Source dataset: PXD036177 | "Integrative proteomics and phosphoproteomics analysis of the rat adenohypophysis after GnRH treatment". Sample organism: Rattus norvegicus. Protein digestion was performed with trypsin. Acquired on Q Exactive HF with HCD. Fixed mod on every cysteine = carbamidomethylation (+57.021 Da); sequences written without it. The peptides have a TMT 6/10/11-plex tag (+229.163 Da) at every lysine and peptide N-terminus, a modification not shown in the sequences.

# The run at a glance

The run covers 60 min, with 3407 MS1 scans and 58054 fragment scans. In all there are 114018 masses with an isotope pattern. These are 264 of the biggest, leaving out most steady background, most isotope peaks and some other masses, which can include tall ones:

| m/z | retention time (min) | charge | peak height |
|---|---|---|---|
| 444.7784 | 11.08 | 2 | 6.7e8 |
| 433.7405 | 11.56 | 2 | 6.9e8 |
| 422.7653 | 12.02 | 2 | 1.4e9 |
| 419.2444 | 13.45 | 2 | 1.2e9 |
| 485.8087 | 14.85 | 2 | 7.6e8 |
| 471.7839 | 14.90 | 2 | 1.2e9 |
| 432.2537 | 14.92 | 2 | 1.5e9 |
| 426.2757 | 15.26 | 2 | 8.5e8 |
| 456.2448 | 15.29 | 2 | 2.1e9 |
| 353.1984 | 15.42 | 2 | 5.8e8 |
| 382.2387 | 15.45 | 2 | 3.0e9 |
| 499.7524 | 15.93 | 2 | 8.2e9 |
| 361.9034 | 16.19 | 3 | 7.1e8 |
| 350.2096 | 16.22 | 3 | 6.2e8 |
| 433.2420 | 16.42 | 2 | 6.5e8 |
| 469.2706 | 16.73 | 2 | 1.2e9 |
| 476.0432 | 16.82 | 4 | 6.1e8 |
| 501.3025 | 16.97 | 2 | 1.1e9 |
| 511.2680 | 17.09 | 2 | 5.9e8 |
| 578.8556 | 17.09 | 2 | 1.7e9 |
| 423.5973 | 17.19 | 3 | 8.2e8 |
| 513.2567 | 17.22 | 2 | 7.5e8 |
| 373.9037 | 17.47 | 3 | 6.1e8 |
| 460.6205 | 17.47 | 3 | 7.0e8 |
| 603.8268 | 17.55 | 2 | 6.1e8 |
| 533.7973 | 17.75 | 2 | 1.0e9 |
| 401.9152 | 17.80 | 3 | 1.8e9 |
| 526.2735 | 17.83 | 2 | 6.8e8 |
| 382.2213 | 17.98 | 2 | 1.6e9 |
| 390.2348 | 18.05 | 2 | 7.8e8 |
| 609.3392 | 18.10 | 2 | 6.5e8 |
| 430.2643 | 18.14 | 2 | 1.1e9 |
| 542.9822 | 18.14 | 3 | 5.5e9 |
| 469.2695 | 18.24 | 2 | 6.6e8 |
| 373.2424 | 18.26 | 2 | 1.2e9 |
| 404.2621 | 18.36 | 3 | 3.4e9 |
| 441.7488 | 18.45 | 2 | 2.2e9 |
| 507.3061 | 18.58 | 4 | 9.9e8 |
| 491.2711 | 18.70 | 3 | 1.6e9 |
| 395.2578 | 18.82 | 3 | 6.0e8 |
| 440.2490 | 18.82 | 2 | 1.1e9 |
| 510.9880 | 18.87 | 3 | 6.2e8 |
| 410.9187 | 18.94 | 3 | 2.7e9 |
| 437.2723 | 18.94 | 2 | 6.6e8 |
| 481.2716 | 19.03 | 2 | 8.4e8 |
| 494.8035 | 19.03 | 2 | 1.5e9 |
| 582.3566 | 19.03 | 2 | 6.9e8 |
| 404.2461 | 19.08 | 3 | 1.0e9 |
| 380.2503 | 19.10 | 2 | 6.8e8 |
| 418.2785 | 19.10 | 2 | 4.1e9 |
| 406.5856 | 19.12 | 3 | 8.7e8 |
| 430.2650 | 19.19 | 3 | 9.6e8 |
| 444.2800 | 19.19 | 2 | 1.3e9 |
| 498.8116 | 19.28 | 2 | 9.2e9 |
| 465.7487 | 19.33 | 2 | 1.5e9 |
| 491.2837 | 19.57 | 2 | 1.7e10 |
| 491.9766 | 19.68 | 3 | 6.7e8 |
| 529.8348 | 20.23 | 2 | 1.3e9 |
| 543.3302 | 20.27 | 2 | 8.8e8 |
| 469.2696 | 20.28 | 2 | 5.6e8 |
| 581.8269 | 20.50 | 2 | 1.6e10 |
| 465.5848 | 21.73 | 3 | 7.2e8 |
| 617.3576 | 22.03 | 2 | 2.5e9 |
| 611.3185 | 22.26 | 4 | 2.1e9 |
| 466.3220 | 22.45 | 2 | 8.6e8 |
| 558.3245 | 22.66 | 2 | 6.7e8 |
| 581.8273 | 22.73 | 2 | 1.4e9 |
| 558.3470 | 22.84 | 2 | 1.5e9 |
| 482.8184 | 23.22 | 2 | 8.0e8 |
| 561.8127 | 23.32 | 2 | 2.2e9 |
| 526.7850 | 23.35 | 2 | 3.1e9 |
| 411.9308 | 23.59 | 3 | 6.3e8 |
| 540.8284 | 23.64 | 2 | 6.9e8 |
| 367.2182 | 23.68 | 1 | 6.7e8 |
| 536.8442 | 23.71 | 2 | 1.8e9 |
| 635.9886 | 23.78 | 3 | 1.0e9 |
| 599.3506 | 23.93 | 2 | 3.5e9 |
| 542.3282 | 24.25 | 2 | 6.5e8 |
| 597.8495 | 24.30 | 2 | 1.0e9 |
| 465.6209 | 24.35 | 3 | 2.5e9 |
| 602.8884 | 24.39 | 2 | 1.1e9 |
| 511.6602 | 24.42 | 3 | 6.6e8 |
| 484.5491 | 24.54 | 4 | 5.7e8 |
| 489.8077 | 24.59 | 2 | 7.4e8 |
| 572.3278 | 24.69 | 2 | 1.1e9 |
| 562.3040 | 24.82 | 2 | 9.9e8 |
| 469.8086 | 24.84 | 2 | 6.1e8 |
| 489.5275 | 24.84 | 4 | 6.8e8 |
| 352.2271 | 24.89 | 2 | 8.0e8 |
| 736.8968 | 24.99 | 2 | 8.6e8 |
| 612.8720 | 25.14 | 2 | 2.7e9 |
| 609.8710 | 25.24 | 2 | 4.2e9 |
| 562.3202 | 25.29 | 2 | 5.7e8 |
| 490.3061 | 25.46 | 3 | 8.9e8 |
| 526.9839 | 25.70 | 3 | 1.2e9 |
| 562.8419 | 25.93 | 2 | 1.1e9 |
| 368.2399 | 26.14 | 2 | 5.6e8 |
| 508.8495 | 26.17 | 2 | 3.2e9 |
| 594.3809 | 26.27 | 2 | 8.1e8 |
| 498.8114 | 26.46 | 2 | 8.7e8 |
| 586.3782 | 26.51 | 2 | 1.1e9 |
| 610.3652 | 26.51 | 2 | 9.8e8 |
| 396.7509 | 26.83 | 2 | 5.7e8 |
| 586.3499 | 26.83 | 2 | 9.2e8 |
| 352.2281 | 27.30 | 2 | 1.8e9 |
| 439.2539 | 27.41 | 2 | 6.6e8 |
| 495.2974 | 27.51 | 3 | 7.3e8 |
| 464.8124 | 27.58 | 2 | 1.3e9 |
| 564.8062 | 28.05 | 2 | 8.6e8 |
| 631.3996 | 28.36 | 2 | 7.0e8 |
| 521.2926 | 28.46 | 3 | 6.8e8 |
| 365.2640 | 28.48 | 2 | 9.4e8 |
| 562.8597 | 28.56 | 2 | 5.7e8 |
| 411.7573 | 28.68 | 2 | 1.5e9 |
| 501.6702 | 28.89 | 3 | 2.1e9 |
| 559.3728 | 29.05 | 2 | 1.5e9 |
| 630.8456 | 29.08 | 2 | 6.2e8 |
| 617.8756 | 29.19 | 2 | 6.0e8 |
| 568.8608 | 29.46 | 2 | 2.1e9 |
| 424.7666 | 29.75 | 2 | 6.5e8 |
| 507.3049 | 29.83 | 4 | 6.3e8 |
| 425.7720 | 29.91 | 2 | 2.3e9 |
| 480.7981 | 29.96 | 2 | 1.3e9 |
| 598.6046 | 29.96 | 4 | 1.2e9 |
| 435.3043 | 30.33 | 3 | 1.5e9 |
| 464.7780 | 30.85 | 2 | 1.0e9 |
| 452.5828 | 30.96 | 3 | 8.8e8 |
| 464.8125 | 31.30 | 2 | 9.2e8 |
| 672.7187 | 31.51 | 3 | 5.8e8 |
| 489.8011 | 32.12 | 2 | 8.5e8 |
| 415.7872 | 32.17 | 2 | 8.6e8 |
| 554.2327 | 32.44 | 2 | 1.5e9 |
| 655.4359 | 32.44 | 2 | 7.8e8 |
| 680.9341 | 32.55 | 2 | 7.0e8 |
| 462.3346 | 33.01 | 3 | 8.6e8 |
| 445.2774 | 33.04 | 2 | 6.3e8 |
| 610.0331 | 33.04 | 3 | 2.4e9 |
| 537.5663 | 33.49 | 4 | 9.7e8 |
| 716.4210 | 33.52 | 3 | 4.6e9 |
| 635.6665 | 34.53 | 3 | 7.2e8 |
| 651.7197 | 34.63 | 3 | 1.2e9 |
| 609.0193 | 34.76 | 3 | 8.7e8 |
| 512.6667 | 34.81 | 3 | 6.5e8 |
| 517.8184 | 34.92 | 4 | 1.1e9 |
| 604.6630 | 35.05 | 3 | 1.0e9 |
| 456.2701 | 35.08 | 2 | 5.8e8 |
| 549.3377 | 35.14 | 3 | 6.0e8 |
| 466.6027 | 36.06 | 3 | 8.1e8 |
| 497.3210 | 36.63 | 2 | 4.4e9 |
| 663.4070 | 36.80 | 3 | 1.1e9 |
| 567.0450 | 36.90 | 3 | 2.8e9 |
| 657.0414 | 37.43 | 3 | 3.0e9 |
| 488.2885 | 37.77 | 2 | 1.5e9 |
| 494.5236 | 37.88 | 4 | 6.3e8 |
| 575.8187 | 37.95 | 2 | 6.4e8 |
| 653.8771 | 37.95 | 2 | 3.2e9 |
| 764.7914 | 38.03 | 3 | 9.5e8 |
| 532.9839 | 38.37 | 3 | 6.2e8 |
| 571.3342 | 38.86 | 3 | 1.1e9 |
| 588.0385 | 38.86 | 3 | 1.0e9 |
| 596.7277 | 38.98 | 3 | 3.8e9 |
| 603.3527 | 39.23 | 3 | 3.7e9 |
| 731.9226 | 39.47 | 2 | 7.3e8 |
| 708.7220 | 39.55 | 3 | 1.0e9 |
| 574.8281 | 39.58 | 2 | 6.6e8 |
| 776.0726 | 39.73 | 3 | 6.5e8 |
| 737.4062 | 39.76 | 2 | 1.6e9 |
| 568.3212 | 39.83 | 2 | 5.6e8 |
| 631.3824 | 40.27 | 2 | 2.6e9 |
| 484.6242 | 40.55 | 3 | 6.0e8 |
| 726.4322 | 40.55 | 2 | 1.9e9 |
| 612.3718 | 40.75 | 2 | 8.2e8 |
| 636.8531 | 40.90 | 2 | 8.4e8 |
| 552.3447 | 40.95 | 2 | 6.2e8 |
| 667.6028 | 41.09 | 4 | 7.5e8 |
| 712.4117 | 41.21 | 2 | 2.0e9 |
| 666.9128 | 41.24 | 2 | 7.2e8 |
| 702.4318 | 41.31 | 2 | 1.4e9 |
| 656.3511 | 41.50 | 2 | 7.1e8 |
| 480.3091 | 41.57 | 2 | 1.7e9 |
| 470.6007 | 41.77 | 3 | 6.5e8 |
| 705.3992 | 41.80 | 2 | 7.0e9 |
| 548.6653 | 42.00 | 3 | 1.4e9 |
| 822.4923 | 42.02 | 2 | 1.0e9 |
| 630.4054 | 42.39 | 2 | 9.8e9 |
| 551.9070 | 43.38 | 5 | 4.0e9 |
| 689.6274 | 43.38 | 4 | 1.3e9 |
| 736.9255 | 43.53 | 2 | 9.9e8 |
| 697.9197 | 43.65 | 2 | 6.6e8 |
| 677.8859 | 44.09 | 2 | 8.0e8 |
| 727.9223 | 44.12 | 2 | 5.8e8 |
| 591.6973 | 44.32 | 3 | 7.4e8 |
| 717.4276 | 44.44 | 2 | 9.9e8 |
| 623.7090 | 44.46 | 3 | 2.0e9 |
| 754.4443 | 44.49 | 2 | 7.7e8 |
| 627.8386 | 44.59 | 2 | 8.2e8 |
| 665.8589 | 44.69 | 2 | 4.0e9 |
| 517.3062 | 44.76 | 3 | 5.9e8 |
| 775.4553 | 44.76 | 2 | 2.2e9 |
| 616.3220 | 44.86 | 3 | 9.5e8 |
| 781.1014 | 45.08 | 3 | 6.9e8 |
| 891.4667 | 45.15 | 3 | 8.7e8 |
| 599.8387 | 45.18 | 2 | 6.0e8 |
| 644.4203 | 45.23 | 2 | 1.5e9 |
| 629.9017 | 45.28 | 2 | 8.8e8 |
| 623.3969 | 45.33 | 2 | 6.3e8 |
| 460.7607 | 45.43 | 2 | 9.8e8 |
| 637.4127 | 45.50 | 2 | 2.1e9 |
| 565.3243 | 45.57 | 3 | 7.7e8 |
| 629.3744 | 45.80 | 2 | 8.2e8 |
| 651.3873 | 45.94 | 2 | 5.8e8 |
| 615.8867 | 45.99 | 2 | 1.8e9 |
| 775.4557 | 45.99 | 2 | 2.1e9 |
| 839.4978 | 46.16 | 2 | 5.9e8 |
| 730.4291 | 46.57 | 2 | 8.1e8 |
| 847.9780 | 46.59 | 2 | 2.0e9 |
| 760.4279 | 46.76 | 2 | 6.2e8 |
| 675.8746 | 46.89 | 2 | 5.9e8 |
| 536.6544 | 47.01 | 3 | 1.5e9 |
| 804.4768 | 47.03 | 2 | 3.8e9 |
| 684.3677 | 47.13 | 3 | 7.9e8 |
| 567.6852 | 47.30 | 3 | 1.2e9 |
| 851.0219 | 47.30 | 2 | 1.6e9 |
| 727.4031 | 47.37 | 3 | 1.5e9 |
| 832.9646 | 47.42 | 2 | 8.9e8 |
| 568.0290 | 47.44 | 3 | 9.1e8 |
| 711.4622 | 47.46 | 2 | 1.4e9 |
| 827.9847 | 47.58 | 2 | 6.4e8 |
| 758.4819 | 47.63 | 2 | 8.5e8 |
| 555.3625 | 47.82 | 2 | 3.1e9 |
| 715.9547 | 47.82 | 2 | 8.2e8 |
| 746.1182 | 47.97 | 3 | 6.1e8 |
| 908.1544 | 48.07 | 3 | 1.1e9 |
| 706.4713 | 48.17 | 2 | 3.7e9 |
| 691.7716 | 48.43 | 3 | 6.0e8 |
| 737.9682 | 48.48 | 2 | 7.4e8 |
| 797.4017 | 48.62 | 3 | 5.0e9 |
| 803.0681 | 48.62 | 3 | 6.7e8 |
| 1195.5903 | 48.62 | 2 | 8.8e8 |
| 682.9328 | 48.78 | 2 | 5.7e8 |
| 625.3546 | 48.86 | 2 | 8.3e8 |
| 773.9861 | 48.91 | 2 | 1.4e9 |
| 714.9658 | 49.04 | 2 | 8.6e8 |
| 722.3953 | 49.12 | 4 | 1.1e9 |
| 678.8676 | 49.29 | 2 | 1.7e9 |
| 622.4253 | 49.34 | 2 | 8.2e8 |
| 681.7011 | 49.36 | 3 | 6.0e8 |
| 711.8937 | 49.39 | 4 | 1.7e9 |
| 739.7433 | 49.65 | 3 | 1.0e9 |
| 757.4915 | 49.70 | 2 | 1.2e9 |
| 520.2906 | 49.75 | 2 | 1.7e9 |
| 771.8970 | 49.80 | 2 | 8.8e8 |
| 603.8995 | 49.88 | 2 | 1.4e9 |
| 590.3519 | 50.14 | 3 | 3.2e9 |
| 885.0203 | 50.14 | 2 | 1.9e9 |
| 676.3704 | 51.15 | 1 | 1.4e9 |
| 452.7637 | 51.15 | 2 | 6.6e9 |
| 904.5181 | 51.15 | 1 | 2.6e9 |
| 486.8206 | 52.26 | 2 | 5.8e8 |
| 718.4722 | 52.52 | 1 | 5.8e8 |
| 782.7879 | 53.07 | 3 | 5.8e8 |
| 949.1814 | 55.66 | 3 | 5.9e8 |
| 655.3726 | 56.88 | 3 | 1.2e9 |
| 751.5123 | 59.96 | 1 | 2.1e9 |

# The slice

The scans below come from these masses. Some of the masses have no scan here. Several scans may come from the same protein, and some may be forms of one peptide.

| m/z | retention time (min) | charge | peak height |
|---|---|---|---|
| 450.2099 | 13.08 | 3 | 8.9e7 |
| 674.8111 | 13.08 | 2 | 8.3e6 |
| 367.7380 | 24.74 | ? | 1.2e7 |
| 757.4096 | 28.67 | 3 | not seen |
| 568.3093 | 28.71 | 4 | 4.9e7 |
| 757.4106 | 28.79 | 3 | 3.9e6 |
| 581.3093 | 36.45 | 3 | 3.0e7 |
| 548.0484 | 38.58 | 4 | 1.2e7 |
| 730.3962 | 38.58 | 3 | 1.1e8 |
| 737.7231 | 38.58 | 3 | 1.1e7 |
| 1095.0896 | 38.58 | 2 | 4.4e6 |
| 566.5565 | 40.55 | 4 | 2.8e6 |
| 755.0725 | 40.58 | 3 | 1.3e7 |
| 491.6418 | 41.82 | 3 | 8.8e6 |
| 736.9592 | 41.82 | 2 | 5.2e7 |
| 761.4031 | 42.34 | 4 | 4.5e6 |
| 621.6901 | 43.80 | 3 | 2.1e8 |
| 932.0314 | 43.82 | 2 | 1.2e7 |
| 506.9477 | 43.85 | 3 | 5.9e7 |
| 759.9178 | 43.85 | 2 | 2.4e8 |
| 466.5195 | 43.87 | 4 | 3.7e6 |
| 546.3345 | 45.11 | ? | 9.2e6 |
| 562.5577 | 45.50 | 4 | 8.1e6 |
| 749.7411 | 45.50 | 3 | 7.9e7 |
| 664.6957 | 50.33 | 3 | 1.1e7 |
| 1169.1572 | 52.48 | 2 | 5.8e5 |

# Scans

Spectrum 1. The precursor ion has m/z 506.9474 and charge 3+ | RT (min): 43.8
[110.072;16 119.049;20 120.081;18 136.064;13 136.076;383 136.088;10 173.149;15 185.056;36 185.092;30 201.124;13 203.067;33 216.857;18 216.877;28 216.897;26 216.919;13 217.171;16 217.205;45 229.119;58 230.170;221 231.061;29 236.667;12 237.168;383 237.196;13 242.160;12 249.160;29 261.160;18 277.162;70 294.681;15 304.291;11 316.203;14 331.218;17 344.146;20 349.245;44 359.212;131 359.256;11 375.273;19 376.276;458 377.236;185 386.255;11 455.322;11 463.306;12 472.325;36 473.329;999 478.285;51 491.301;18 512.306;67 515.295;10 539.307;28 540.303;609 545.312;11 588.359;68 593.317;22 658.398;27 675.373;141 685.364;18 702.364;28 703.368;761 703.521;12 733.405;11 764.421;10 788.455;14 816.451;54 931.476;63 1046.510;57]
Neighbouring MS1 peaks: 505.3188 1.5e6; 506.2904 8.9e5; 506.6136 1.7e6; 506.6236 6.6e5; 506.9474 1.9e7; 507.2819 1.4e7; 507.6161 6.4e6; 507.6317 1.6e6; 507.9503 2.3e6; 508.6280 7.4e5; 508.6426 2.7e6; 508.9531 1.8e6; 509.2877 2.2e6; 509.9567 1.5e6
Marked peaks: 376.276: y1, 473.329: y2, 237.168: y2++, 588.359: y3, 294.681: y3++, 377.236: b1, 540.303: b2, 703.368: b3, 816.451: b4, 931.476: b5, 1046.510: b6, 455.322: y2-H2O, 685.364: b3-H2O, 349.245: a1, 512.306: a2, 675.373: a3, 788.455: a4, 201.124: internal-ID-CO, 203.067: internal-DD-CO, 229.119: internal-ID, 231.061: internal-DD, 344.146: internal-IDD, 120.081: imm. F, 136.076: imm. Y, 230.170: tag ion
Interpretation: FYYIDDPK
ID confidence: 99%

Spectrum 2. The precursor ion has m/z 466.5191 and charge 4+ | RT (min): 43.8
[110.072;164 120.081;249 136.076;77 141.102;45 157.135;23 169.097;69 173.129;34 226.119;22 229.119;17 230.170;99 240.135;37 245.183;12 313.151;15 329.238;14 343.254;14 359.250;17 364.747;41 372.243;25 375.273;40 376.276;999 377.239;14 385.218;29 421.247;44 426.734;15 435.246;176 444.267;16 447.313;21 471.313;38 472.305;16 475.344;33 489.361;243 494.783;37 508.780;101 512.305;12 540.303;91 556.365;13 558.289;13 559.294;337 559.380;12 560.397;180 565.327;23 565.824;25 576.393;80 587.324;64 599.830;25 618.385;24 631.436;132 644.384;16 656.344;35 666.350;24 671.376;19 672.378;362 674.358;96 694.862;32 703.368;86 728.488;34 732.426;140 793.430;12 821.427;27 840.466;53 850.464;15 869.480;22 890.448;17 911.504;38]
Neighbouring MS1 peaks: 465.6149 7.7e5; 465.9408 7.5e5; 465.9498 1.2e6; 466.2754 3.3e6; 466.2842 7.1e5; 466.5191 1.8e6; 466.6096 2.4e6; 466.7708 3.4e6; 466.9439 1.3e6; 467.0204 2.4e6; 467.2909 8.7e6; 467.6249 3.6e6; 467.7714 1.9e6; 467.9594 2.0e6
Marked peaks: 376.276: y1, 475.344: y2, 372.243: b2, 471.313: b3, 618.385: b4, 732.426: b5, 869.480: b6, 435.246: b6++, 508.780: b7++, 565.327: b8++, 666.350: b10++, 694.862: b11++, 359.250: y1-NH3, 426.734: b6-NH3++, 599.830: b9-H2O++, 110.072: imm. H, 120.081: imm. F, 230.170: tag ion, 565.824: b8++ isotope
Interpretation: AAVFNHFISDGVK
ID confidence: 99%
Probably mixed in: VDDLPAALK (3+, m/z 467.29): 444.267: b2, 489.361: y2, 559.294: b3, 560.397: y3, 631.436: y4, 672.378: b4, 728.488: y5, 840.466: b6, 911.504: b7

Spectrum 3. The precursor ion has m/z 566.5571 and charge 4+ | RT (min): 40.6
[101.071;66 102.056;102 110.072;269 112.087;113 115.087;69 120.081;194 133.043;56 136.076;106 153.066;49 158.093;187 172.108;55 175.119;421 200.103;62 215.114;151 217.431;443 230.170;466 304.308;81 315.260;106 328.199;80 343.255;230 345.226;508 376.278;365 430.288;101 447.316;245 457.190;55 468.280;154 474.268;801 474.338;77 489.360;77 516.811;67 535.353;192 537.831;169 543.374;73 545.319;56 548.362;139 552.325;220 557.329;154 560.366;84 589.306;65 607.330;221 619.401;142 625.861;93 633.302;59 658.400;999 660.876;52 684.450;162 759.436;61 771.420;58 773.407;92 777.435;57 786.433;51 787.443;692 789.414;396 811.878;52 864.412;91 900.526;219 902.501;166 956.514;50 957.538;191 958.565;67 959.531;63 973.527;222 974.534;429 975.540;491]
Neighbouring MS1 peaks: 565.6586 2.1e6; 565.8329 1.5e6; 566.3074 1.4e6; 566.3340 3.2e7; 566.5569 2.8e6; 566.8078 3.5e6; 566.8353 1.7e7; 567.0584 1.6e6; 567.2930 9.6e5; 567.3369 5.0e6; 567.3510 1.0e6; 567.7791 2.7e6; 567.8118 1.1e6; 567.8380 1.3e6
Marked peaks: 376.278: y1, 447.316: y2, 548.362: y3, 619.401: y4, 684.450: b4, 468.280: b6++, 516.811: b7++, 552.325: b8++, 625.861: b9++, 430.288: a2, 543.374: a3, 102.056: imm. E, 110.072: imm. H, 120.081: imm. F, 133.043: imm. C(cam), 230.170: tag ion
Interpretation: VELLHNPAFCSM[Oxidation]ATAK
ID confidence: 99%
Probably mixed in: LSLDELGR (2+, m/z 566.33): 175.119: y1, 345.226: y3, 474.268: y4, 658.400: b4, 787.443: b5, 789.414: y7, 900.526: b6

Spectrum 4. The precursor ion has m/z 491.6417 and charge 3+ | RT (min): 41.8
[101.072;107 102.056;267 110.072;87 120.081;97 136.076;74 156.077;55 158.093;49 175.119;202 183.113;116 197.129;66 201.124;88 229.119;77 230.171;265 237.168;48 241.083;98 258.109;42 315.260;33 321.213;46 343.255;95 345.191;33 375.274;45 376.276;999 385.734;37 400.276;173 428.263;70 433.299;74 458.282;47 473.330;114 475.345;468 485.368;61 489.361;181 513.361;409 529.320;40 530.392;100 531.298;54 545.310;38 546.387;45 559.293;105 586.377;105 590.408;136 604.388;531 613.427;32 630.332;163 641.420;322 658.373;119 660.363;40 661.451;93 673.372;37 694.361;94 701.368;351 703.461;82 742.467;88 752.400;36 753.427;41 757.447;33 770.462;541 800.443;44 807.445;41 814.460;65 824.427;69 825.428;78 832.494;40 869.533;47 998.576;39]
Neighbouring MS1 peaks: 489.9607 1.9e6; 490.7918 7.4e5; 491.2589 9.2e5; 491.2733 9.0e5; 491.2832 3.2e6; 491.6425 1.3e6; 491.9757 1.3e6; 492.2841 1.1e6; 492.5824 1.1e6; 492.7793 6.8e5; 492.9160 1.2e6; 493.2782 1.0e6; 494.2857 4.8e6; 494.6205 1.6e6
Marked peaks: 376.276: y1, 475.345: y2, 604.388: y3, 703.461: y4, 832.494: y5, 343.255: b1, 400.276: b2, 513.361: b3, 641.420: b4, 770.462: b5, 869.533: b6, 998.576: b7, 586.377: y3-H2O, 315.260: a1, 485.368: a3, 613.427: a4, 742.467: a5, 201.124: internal-EV-CO, 229.119: internal-EV, 258.109: internal-QE, 101.072: imm. Q, 102.056: imm. E, 230.171: tag ion
Interpretation: IGLQEVEVK
ID confidence: 99%

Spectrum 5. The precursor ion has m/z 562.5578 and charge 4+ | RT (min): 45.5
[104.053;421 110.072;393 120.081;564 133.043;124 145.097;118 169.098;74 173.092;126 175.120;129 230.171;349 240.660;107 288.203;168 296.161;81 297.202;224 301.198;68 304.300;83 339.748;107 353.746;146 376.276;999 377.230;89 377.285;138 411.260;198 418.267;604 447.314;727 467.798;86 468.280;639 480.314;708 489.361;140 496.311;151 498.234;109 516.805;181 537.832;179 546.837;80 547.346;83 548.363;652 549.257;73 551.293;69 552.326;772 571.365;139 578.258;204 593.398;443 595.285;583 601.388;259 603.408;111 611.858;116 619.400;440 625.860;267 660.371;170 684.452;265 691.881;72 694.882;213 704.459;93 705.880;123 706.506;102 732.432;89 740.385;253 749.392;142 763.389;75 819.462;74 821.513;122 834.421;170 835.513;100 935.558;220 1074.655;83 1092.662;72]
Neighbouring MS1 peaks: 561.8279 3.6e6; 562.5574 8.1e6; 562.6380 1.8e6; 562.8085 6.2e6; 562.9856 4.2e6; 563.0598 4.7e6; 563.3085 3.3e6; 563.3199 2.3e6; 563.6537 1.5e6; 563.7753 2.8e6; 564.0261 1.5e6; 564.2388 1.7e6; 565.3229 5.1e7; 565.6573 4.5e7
Compared with scan 3, the neutral mass is about 16.00 Da lighter. Shared peaks include scan 3's b6++, b7++, b8++, b9++, y1, y2, y3 and y4.
Marked peaks: 376.276: y1, 447.314: y2, 548.363: y3, 619.400: y4, 571.365: b3, 684.452: b4, 821.513: b5, 411.260: b5++, 935.558: b6, 468.280: b6++, 516.805: b7++, 552.326: b8++, 625.860: b9++, 705.880: b10++, 749.392: b11++, 601.388: y4-H2O, 301.198: y4-H2O++, 732.432: y5-H2O, 819.462: y6-H2O, 740.385: b11-H2O++, 145.097: internal-AT-CO, 169.098: internal-PA, 173.092: internal-AT, 104.053: imm. M, 110.072: imm. H, 120.081: imm. F, 133.043: imm. C(cam), 230.171: tag ion
Interpretation: VELLHNPAFCSMATAK
ID confidence: 99%

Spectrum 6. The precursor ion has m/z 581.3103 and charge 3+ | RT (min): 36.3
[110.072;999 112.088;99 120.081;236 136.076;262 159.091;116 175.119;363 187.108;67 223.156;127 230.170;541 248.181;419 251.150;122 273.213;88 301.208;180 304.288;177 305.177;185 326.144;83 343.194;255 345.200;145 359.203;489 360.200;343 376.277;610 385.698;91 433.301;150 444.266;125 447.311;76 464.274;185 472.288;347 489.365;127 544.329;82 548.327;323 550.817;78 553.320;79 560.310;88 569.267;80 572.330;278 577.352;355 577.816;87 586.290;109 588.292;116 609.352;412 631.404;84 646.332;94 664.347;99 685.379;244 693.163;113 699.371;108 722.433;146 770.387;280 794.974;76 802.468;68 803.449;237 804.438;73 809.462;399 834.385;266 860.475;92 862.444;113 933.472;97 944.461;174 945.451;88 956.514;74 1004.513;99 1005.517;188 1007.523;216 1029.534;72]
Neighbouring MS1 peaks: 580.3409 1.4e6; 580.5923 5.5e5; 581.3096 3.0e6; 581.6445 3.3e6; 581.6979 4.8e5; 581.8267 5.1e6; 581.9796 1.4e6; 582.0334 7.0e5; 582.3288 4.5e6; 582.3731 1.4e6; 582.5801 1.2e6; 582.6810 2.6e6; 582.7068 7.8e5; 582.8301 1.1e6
Marked peaks: 175.119: y1, 359.203: y3, 472.288: y4, 609.352: y5, 305.177: y5++, 722.433: y6, 809.462: y7, 699.371: y12++, 345.200: b1, 572.330: b3, 834.385: b5, 933.472: b6, 770.387: b5-CH4SO, 544.329: a3, 110.072: imm. H, 112.088: imm. R-NH3, 230.170: tag ion
Interpretation: DLNM[Oxidation]DVSLHLPSR
ID confidence: 99%

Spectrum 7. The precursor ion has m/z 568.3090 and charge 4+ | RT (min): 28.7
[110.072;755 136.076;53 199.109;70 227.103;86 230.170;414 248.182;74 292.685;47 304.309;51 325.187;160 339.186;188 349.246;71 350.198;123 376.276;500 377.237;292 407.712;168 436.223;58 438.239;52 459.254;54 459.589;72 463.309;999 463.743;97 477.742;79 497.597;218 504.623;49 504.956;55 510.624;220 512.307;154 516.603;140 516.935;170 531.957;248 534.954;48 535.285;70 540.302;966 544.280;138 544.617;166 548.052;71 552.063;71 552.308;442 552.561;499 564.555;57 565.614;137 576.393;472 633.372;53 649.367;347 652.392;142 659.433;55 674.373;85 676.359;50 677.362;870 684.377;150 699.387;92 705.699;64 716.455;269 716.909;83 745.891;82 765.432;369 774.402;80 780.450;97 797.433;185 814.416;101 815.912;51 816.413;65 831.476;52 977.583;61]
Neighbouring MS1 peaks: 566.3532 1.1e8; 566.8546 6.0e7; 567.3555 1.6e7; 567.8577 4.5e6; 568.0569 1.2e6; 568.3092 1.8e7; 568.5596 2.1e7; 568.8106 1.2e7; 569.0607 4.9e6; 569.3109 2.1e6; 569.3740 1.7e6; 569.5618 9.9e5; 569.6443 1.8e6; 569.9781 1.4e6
Marked peaks: 376.276: y1, 463.309: y2, 576.393: y3, 780.450: y5, 797.433: y10++, 531.957: y10+++, 377.237: b1, 540.302: b2, 677.362: b3, 339.186: b3++, 459.254: b7+++, 745.891: b8++, 497.597: b8+++, 516.603: b9+++, 565.614: b10+++, 659.433: y4-CH4SO, 716.455: y5-CH4SO, 831.476: y6-CH4SO, 765.432: y10-CH4SO++, 349.246: a1, 512.307: a2, 649.367: a3, 552.308: precursor-CH4SO++++, 199.109: internal-PE-CO, 227.103: internal-PE, 699.387: internal-PEKD, 814.416: internal-PEKDD, 110.072: imm. H, 136.076: imm. Y, 230.170: tag ion, 459.589: b7+++ isotope, 516.935: b9+++ isotope, 552.561: precursor-CH4SO++++ isotope
Interpretation: FYHPEKDDGM[Oxidation]LSK
ID confidence: 95%
Other possibilities: FYHPDKEDGM[Oxidation]LSK, 5%
Another sequence also explains some of the peaks.

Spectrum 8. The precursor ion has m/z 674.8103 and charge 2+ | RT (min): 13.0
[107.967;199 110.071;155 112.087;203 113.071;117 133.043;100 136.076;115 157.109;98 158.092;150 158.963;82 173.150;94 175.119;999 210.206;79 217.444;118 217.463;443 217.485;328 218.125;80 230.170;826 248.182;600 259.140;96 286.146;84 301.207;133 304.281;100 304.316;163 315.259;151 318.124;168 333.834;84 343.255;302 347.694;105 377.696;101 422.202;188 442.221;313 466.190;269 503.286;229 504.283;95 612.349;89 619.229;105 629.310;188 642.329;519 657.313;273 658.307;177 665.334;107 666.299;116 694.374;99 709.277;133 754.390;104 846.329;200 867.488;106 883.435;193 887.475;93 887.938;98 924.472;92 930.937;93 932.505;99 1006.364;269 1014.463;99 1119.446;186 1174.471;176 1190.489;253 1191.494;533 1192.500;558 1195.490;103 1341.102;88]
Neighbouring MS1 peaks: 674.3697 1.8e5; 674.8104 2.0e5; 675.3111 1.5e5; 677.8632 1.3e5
Marked peaks: 175.119: y1, 466.190: y3, 709.277: y5, 846.329: y6, 1006.364: y7, 343.255: b1, 503.286: b2, 754.390: b4, 377.696: b4++, 883.435: b5, 442.221: b5++, 1014.463: b6, 157.109: y1-H2O, 158.092: y1-NH3, 318.124: y2-NH3, 315.259: a1, 612.349: a3, 666.299: precursor-NH3++, 110.071: imm. H, 112.087: imm. R-NH3, 133.043: imm. C(cam), 230.170: tag ion
Interpretation: LCHNEMCR
ID confidence: 99%

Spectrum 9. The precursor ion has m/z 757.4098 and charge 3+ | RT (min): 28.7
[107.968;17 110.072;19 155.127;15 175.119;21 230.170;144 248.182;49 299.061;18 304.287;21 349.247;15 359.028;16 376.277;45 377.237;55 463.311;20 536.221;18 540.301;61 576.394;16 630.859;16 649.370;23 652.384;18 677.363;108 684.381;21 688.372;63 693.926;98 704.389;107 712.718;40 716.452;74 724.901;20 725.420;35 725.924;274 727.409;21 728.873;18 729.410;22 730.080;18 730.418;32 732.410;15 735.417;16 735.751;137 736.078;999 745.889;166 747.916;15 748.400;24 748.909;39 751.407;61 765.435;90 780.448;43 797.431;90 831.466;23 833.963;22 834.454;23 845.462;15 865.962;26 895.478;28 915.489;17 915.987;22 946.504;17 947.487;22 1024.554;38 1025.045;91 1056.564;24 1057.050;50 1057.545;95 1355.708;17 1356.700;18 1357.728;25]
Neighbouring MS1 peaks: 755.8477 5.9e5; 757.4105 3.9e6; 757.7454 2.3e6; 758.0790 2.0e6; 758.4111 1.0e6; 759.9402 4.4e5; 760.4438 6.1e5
Same neutral mass as scan 7, in a different charge state and at about the same time. Recurring here: scan 7's b2, b3, b8++, y1, y2, y3, y5 and y10++.
Marked peaks: 376.277: y1, 463.311: y2, 576.394: y3, 780.448: y5, 895.478: y6, 684.381: y8++, 748.909: y9++, 797.431: y10++, 865.962: y11++, 947.487: y12++, 377.237: b1, 540.301: b2, 677.363: b3, 630.859: b6++, 688.372: b7++, 745.889: b8++, 716.452: y5-CH4SO, 946.504: y7-CH4SO, 652.384: y8-CH4SO++, 765.435: y10-CH4SO++, 833.963: y11-CH4SO++, 915.489: y12-CH4SO++, 1357.728: b7-H2O, 349.247: a1, 649.370: a3, 736.078: precursor-CH4SO+++, 751.407: precursor-H2O+++, 110.072: imm. H, 230.170: tag ion, 915.987: y12-CH4SO++ isotope
Interpretation: FYHPEKDDGM[Oxidation]LSK
ID confidence: 99%

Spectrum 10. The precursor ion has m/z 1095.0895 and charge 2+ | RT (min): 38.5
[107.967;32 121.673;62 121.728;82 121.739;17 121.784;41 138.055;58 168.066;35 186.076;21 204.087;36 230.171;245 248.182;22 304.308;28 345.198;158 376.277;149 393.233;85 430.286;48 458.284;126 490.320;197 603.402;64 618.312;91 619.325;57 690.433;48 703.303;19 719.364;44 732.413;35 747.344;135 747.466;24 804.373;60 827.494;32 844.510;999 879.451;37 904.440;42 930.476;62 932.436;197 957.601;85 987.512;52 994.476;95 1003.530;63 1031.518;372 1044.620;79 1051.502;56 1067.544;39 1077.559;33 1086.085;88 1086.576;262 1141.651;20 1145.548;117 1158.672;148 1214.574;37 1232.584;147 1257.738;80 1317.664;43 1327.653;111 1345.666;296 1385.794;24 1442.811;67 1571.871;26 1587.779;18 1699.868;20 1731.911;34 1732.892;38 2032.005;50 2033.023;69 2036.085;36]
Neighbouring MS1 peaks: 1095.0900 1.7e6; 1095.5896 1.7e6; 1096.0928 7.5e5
Marked peaks: 376.277: y1, 490.320: y2, 603.402: y3, 690.433: y4, 747.466: y5, 844.510: y6, 957.601: y7, 1044.620: y8, 1158.672: y9, 1257.738: y10, 1385.794: y11, 1442.811: y12, 1571.871: y13, 1731.911: y14, 345.198: b1, 458.284: b2, 618.312: b3, 747.344: b4, 804.373: b5, 932.436: b6, 1031.518: b7, 1145.548: b8, 1232.584: b9, 1345.666: b10, 1699.868: b14, 827.494: y6-NH3, 1141.651: y9-NH3, 1214.574: b9-H2O, 1327.653: b10-H2O, 430.286: a2, 719.364: a4, 904.440: a6, 1317.664: a10, 1086.085: precursor-H2O++, 1086.576: precursor-NH3++, 230.171: tag ion
Interpretation: DICEGQVNSLPGSINK
ID confidence: 99%

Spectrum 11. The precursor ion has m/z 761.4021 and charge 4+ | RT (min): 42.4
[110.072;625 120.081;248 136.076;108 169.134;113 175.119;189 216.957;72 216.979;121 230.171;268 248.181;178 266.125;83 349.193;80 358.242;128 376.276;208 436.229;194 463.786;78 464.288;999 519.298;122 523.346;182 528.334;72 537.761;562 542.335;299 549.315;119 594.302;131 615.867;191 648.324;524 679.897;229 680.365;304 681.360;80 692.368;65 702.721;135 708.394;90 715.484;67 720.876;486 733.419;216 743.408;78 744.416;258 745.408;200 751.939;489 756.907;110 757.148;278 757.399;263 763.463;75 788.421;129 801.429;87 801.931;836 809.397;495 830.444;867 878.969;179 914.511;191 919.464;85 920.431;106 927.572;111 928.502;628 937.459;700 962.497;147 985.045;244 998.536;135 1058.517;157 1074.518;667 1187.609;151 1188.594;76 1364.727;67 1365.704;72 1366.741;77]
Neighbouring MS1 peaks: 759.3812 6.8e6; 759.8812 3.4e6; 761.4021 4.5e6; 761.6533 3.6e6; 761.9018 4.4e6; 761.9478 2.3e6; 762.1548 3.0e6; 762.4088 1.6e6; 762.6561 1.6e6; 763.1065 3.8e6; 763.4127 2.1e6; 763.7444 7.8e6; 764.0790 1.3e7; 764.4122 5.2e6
Marked peaks: 175.119: y1, 436.229: y4, 549.315: y5, 680.365: y6, 809.397: y7, 937.459: y8, 1074.518: y9, 537.761: y9++, 1187.609: y10, 594.302: y10++, 692.368: y12++, 720.876: y13++, 1058.517: y19++, 715.484: b2, 358.242: b2++, 927.572: b4, 464.288: b4++, 542.335: b6++, 615.867: b7++, 679.897: b8++, 744.416: b9++, 801.931: b10++, 830.444: b11++, 878.969: b12++, 928.502: b13++, 985.045: b14++, 702.721: b15+++, 745.408: b16+++, 788.421: b17+++, 920.431: y8-NH3, 1365.704: y12-H2O, 756.907: precursor-H2O++++, 757.148: precursor-NH3++++, 266.125: internal-HQ, 110.072: imm. H, 120.081: imm. F, 230.171: tag ion, 757.399: precursor-NH3++++ isotope
Interpretation: QKPDGVFQEDGPVIHQEMIGGFR
ID confidence: 99%

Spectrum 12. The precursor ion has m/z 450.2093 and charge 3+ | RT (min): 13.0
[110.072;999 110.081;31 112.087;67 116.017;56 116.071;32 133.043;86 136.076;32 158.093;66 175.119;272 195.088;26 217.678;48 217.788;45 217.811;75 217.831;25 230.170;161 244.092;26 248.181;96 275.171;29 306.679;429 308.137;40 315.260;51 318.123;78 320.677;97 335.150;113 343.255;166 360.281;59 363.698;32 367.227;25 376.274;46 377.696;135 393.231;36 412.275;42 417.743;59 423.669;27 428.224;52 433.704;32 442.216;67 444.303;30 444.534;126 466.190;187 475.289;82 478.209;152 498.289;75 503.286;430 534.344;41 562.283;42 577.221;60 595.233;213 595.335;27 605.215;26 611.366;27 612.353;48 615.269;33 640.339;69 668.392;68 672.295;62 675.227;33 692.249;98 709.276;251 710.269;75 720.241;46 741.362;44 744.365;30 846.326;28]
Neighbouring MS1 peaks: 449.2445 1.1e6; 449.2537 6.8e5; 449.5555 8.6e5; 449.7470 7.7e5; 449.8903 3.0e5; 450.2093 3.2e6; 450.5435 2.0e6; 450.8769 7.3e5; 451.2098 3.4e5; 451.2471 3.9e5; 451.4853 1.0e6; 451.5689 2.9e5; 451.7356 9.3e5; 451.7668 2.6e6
Same neutral mass as scan 8, at another charge and at about the same time. Shared peaks include scan 8's b1, b2, b4++, b5++, y1, y3, y5 and y6.
Marked peaks: 175.119: y1, 335.150: y2, 466.190: y3, 595.233: y4, 709.276: y5, 846.326: y6, 423.669: y6++, 343.255: b1, 503.286: b2, 640.339: b3, 320.677: b3++, 377.696: b4++, 442.216: b5++, 158.093: y1-NH3, 318.123: y2-NH3, 577.221: y4-H2O, 692.249: y5-NH3, 433.704: b5-NH3++, 315.260: a1, 475.289: a2, 612.353: a3, 444.534: precursor-NH3+++, 244.092: internal-NE, 110.072: imm. H, 112.087: imm. R-NH3, 133.043: imm. C(cam), 230.170: tag ion
Interpretation: LCHNEMCR
ID confidence: 99%

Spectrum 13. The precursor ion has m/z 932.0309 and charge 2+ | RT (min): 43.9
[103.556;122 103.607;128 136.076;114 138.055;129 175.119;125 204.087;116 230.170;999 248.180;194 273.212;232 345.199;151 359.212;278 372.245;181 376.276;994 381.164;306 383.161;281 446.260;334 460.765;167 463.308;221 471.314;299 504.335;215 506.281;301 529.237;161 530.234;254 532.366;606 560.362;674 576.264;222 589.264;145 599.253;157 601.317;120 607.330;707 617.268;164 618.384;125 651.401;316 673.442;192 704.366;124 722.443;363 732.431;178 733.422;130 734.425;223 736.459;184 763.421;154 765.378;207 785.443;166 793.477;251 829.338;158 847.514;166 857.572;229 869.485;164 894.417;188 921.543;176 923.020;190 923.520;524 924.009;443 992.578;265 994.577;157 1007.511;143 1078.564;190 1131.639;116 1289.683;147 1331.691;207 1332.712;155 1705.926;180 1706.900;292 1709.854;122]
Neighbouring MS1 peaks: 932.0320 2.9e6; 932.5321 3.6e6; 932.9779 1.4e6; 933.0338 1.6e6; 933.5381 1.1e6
Same neutral mass as scan 2, in a different charge state and at about the same time. Shared peaks include scan 2's b2, b3, b4, b5, b6 and y1.
Marked peaks: 376.276: y1, 532.366: y3, 734.425: y5, 847.514: y6, 994.577: y7, 1131.639: y8, 372.245: b2, 471.314: b3, 618.384: b4, 732.431: b5, 869.485: b6, 1331.691: b10, 273.212: a1, 923.020: precursor-H2O++, 923.520: precursor-NH3++, 230.170: tag ion
Interpretation: AAVFNHFISDGVK
ID confidence: 99%

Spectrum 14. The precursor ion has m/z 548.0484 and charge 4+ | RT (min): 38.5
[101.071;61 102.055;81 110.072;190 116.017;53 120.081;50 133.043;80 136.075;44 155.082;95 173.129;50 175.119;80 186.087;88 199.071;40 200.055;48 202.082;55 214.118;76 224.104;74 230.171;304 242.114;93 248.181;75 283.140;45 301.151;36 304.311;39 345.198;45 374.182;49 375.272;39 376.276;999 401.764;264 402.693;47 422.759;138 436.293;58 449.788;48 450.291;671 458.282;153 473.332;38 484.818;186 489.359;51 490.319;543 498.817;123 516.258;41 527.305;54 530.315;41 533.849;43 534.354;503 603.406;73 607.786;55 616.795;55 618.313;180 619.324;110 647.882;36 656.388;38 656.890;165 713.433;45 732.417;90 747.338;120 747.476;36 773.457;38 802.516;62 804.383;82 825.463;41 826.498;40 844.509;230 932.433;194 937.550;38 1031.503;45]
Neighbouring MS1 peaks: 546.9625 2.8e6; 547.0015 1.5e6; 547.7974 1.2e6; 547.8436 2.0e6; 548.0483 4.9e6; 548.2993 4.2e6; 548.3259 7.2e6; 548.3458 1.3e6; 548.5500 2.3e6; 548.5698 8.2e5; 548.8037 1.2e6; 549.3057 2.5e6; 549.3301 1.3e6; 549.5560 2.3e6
The same neutral mass as scan 10, at another charge and at about the same time. Recurring here: that scan's b3, b5, b6, b7, y1, y2, y3 and y6.
Marked peaks: 376.276: y1, 490.319: y2, 603.406: y3, 844.509: y6, 422.759: y6++, 345.198: b1, 458.282: b2, 618.313: b3, 804.383: b5, 932.433: b6, 1031.503: b7, 826.498: y6-H2O, 224.104: internal-PGS-H2O, 242.114: internal-PGS, 283.140: internal-VNS-H2O, 301.151: internal-VNS, 101.071: imm. Q, 102.055: imm. E, 133.043: imm. C(cam), 230.171: tag ion
Interpretation: DICEGQVNSLPGSINK
ID confidence: 99%

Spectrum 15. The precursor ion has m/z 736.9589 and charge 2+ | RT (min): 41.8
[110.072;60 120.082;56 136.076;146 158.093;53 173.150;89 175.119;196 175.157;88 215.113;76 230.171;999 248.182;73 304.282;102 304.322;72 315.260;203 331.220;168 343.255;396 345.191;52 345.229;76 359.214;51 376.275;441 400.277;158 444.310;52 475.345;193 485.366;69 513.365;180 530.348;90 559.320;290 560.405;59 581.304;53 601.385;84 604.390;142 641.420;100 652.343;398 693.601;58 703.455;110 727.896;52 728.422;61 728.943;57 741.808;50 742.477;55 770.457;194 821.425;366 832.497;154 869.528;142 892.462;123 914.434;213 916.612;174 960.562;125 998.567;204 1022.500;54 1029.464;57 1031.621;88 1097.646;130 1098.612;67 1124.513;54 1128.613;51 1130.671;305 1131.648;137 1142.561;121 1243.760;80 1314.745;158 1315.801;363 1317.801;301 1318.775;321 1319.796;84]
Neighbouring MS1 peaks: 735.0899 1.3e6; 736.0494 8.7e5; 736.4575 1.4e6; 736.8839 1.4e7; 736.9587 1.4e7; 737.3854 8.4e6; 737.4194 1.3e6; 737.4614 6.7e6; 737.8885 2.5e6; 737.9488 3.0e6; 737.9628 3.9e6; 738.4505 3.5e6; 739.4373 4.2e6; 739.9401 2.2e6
Same neutral mass as scan 4, in a different charge state and at about the same time. Shared peaks include that scan's b5, b6, b7, y1, y2, y3, y4 and y5.
Marked peaks: 376.275: y1, 475.345: y2, 604.390: y3, 703.455: y4, 832.497: y5, 960.562: y6, 1130.671: y8, 343.255: b1, 400.277: b2, 513.365: b3, 641.420: b4, 770.457: b5, 869.528: b6, 998.567: b7, 1097.646: b8, 315.260: a1, 485.366: a3, 230.171: tag ion
Interpretation: IGLQEVEVK
ID confidence: 99%
Probably mixed in: TIDFDAYSVGR (2+, m/z 736.88): 175.119: y1, 581.304: y5, 652.343: y6, 821.425: b5, 892.462: b6, 914.434: y8, 1029.464: y9, 1142.561: b8

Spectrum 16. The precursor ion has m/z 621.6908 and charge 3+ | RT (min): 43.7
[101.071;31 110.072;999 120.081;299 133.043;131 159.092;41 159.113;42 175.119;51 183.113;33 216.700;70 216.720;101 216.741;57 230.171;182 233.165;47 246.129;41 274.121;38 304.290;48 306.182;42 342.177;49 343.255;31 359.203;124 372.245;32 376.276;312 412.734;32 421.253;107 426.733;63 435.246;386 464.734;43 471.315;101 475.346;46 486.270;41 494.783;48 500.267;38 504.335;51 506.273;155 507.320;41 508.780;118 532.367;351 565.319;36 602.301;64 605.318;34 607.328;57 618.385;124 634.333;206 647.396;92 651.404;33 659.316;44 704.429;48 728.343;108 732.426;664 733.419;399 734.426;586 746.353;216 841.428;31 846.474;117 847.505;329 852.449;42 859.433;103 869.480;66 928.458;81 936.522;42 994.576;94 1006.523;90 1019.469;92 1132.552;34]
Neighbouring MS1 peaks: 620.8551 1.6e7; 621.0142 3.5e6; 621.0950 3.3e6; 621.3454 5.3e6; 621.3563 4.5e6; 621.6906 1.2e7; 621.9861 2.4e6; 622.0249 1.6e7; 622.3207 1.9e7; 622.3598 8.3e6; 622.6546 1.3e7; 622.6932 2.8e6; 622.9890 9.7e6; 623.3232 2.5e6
Same neutral mass as scan 2, at another charge and at about the same time. The peaks in common include scan 2's b4, b5, b6, b6++, b7++, b8++, y1 and y2.
Marked peaks: 376.276: y1, 475.346: y2, 532.367: y3, 647.396: y4, 734.426: y5, 847.505: y6, 994.576: y7, 372.245: b2, 471.315: b3, 618.385: b4, 732.426: b5, 869.480: b6, 435.246: b6++, 508.780: b7++, 565.319: b8++, 359.203: y5-NH3++, 852.449: b6-NH3, 426.733: b6-NH3++, 500.267: b7-NH3++, 704.429: a5, 110.072: imm. H, 120.081: imm. F, 230.171: tag ion
Interpretation: AAVFNHFISDGVK
ID confidence: 99%
Probably mixed in: QEDGSLCLVQFPSR (3+, m/z 622.32): 175.119: y1, 506.273: y4, 602.301: b3, 634.333: y5, 746.353: b5, 859.433: b6, 1019.469: b7, 1132.552: b8

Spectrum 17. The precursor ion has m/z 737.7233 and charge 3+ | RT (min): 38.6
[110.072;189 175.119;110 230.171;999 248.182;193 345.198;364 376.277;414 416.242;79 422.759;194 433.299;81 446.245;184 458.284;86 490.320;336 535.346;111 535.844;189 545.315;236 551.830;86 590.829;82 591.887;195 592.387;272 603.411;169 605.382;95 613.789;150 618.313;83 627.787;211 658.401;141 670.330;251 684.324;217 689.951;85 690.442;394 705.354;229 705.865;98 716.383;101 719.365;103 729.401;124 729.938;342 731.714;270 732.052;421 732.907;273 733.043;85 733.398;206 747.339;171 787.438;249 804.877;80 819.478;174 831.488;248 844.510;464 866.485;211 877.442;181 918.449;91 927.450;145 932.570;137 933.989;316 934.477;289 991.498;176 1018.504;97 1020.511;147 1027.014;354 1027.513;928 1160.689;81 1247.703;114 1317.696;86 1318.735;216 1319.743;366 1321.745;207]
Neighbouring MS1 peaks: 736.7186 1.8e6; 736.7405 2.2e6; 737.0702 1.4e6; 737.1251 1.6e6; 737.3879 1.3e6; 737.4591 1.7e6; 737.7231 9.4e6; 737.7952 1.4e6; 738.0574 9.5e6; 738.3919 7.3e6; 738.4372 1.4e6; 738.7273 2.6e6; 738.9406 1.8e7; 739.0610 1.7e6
Marked peaks: nothing assigned
Interpretation: no peptide assigned

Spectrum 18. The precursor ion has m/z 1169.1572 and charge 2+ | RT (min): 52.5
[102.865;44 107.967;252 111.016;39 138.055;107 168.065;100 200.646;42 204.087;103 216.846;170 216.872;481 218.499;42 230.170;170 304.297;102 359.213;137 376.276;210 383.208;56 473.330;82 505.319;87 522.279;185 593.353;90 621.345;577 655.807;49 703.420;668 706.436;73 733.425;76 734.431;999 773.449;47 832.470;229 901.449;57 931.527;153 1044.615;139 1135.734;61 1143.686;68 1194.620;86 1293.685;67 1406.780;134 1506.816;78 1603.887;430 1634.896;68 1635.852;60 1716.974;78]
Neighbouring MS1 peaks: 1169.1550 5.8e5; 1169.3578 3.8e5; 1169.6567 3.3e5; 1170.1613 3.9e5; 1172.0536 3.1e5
Marked peaks: 376.276: y1, 505.319: y2, 703.420: y4, 832.470: y5, 931.527: y6, 1044.615: y7, 1143.686: y8, 1506.816: y11, 1603.887: y12, 1716.974: y13, 359.213: b1, 522.279: b2, 621.345: b3, 734.431: b4, 1194.620: b8, 1293.685: b9, 1406.780: b10, 1634.896: b12, 593.353: a3, 706.436: a4, 230.170: tag ion
Interpretation: EYVLPSFEVLVEPTEK
ID confidence: 99%

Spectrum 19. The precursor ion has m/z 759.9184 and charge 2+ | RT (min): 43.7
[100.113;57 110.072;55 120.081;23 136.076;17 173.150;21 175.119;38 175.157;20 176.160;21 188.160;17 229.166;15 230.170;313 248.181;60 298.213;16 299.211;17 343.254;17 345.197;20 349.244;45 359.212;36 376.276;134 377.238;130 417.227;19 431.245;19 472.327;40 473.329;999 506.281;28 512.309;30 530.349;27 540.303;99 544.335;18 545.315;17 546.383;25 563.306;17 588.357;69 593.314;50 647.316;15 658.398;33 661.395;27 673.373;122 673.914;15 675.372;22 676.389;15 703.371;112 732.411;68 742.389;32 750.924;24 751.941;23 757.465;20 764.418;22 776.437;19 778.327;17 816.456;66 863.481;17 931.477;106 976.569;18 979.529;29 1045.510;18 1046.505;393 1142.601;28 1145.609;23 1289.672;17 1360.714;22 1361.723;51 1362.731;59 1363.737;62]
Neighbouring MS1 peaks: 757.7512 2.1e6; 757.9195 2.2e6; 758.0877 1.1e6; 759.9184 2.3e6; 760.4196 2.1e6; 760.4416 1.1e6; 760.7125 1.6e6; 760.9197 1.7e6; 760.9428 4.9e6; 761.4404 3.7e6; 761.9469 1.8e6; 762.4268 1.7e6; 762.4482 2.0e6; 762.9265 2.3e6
The same neutral mass as scan 1, at another charge and at about the same time. Shared peaks include scan 1's b2, b3, b4, b5, b6, y1, y2 and y3.
Marked peaks: 376.276: y1, 473.329: y2, 588.357: y3, 979.529: y6, 1142.601: y7, 377.238: b1, 540.303: b2, 703.371: b3, 816.456: b4, 931.477: b5, 1046.505: b6, 349.244: a1, 512.309: a2, 675.372: a3, 120.081: imm. F, 136.076: imm. Y, 230.170: tag ion
Interpretation: FYYIDDPK
ID confidence: 99%

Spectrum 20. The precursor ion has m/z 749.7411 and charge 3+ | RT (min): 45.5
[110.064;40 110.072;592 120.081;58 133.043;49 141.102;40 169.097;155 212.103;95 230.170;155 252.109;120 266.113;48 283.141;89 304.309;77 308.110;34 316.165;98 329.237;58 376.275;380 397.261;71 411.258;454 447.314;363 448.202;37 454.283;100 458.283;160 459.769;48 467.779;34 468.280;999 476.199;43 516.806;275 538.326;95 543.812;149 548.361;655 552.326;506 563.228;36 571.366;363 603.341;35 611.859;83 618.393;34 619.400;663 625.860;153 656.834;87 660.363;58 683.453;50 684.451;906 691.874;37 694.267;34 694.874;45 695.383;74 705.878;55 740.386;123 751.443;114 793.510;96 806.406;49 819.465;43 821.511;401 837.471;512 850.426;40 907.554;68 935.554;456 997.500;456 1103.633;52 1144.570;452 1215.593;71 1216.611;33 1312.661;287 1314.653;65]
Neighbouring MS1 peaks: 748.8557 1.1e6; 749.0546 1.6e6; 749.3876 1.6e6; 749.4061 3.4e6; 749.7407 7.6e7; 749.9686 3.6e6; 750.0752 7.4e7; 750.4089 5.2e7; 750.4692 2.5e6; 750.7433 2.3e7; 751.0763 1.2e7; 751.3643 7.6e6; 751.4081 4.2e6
The same neutral mass as scan 5, in a different charge state and at about the same time. The peaks in common include scan 5's b7++, b8++, b9++, b10++, y1, y2, y3 and y4.
Marked peaks: 376.275: y1, 447.314: y2, 548.361: y3, 619.400: y4, 837.471: y6, 997.500: y7, 1144.570: y8, 1312.661: y10, 656.834: y10++, 329.237: b1, 458.283: b2, 571.366: b3, 684.451: b4, 821.511: b5, 411.258: b5++, 935.554: b6, 468.280: b6++, 516.806: b7++, 1103.633: b8, 552.326: b8++, 625.860: b9++, 705.878: b10++, 850.426: b13++, 819.465: y6-H2O, 459.769: b6-NH3++, 543.812: b8-NH3++, 740.386: b11-H2O++, 806.406: b12-NH3++, 793.510: a5, 907.554: a6, 141.102: internal-PA-CO, 169.097: internal-PA, 212.103: internal-NP, 252.109: internal-HN, 283.141: internal-NPA, 316.165: internal-PAF, 476.199: internal-PAFC, 563.228: internal-PAFCS, 694.267: internal-PAFCSM, 110.072: imm. H, 120.081: imm. F, 133.043: imm. C(cam), 230.170: tag ion
Interpretation: VELLHNPAFCSMATAK
ID confidence: 99%

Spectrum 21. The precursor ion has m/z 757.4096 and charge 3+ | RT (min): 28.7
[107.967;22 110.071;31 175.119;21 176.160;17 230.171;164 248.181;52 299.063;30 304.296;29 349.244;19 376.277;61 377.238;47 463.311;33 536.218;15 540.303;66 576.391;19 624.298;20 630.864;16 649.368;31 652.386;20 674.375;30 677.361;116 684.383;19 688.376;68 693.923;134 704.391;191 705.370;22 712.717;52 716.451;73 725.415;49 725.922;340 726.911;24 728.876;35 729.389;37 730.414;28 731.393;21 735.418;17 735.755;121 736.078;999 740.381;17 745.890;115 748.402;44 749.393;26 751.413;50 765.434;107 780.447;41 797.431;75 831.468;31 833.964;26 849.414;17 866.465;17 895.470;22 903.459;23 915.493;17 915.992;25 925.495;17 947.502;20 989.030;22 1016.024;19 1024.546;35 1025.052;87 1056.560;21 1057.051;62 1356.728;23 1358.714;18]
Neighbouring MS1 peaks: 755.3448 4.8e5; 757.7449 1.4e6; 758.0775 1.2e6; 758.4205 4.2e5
Same neutral mass as scan 7, at another charge and at about the same time. Shared peaks include that scan's b2, b3, b8++, y1, y2, y3, y5 and y10++.
Marked peaks: 376.277: y1, 463.311: y2, 576.391: y3, 780.447: y5, 895.470: y6, 684.383: y8++, 797.431: y10++, 947.502: y12++, 377.238: b1, 540.303: b2, 677.361: b3, 903.459: b5, 630.864: b6++, 688.376: b7++, 745.890: b8++, 716.451: y5-CH4SO, 652.386: y8-CH4SO++, 765.434: y10-CH4SO++, 915.493: y12-CH4SO++, 1358.714: b7-NH3, 349.244: a1, 649.368: a3, 736.078: precursor-CH4SO+++, 751.413: precursor-H2O+++, 110.071: imm. H, 230.171: tag ion, 915.992: y12-CH4SO++ isotope
Interpretation: FYHPEKDDGM[Oxidation]LSK
ID confidence: 99%

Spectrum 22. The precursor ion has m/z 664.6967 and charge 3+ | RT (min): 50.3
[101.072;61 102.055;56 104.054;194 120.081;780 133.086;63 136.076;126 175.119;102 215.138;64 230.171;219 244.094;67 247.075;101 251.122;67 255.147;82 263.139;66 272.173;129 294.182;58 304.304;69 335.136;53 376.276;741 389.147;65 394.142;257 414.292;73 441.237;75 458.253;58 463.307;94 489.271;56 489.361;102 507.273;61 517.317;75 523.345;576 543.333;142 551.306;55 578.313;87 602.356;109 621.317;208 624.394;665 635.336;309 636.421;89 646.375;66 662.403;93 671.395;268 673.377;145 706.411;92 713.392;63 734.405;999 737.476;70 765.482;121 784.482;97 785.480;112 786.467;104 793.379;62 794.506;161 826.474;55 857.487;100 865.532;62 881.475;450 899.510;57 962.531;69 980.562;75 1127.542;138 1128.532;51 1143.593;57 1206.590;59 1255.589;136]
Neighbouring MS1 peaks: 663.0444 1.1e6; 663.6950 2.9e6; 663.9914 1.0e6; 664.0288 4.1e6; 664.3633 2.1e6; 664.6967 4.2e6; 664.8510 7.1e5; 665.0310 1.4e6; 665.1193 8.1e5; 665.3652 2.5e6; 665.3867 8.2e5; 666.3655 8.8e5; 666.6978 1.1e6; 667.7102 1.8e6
Marked peaks: 376.276: y1, 523.345: y2, 624.394: y3, 737.476: y4, 794.506: y5, 865.532: y6, 980.562: y7, 507.273: b2, 578.313: b3, 635.336: b4, 734.405: b5, 881.475: b6, 1127.542: b8, 1255.589: b10, 489.271: b2-H2O, 706.411: a5, 215.138: internal-LT, 244.094: internal-DAG, 247.075: internal-MD, 394.142: internal-FMD, 104.054: imm. M, 120.081: imm. F, 136.076: imm. Y, 230.171: tag ion
Interpretation: NYAGVFMDAGLTFK
ID confidence: 99%

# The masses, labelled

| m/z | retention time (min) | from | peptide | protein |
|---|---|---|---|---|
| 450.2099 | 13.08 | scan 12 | LCHNEMCR | C3 |
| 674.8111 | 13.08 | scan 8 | LCHNEMCR | C3 |
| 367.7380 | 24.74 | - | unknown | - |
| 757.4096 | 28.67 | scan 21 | FYHPEKDDGM[Oxidation]LSK | C3 |
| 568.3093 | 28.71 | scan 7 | FYHPEKDDGM[Oxidation]LSK | C3 |
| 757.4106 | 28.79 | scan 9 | FYHPEKDDGM[Oxidation]LSK | C3 |
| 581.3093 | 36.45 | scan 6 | DLNM[Oxidation]DVSLHLPSR | C3 |
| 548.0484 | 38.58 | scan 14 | DICEGQVNSLPGSINK | C3 |
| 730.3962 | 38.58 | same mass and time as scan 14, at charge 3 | DICEGQVNSLPGSINK | C3 |
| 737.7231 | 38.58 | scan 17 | unknown | - |
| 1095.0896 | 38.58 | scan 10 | DICEGQVNSLPGSINK | C3 |
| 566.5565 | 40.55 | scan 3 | VELLHNPAFCSM[Oxidation]ATAK | C3 |
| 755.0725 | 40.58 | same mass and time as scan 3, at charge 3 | VELLHNPAFCSM[Oxidation]ATAK | C3 |
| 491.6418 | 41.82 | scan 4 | IGLQEVEVK | C3 |
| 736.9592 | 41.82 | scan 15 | IGLQEVEVK | C3 |
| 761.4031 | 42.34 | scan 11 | QKPDGVFQEDGPVIHQEMIGGFR | C3 |
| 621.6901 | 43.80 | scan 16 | AAVFNHFISDGVK | C3 |
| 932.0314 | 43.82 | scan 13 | AAVFNHFISDGVK | C3 |
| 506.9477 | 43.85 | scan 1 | FYYIDDPK | a variant or close relative of C3 |
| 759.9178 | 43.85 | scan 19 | FYYIDDPK | a variant or close relative of C3 |
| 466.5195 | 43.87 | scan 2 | AAVFNHFISDGVK | C3 |
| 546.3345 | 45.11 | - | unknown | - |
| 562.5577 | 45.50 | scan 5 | VELLHNPAFCSMATAK | C3 |
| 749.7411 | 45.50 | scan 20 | VELLHNPAFCSMATAK | C3 |
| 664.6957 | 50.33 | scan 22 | NYAGVFMDAGLTFK | C3 |
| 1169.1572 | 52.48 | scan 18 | EYVLPSFEVLVEPTEK | C3 |

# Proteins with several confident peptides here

- Scans 1, 2, 3, 4, 5, 6, 7, 8, 9, 10, 11, 12, 13, 14, 15, 16, 18, 19, 20, 21 and 22: 11 peptides of Complement C3 (C3, P01026) or of its close relatives.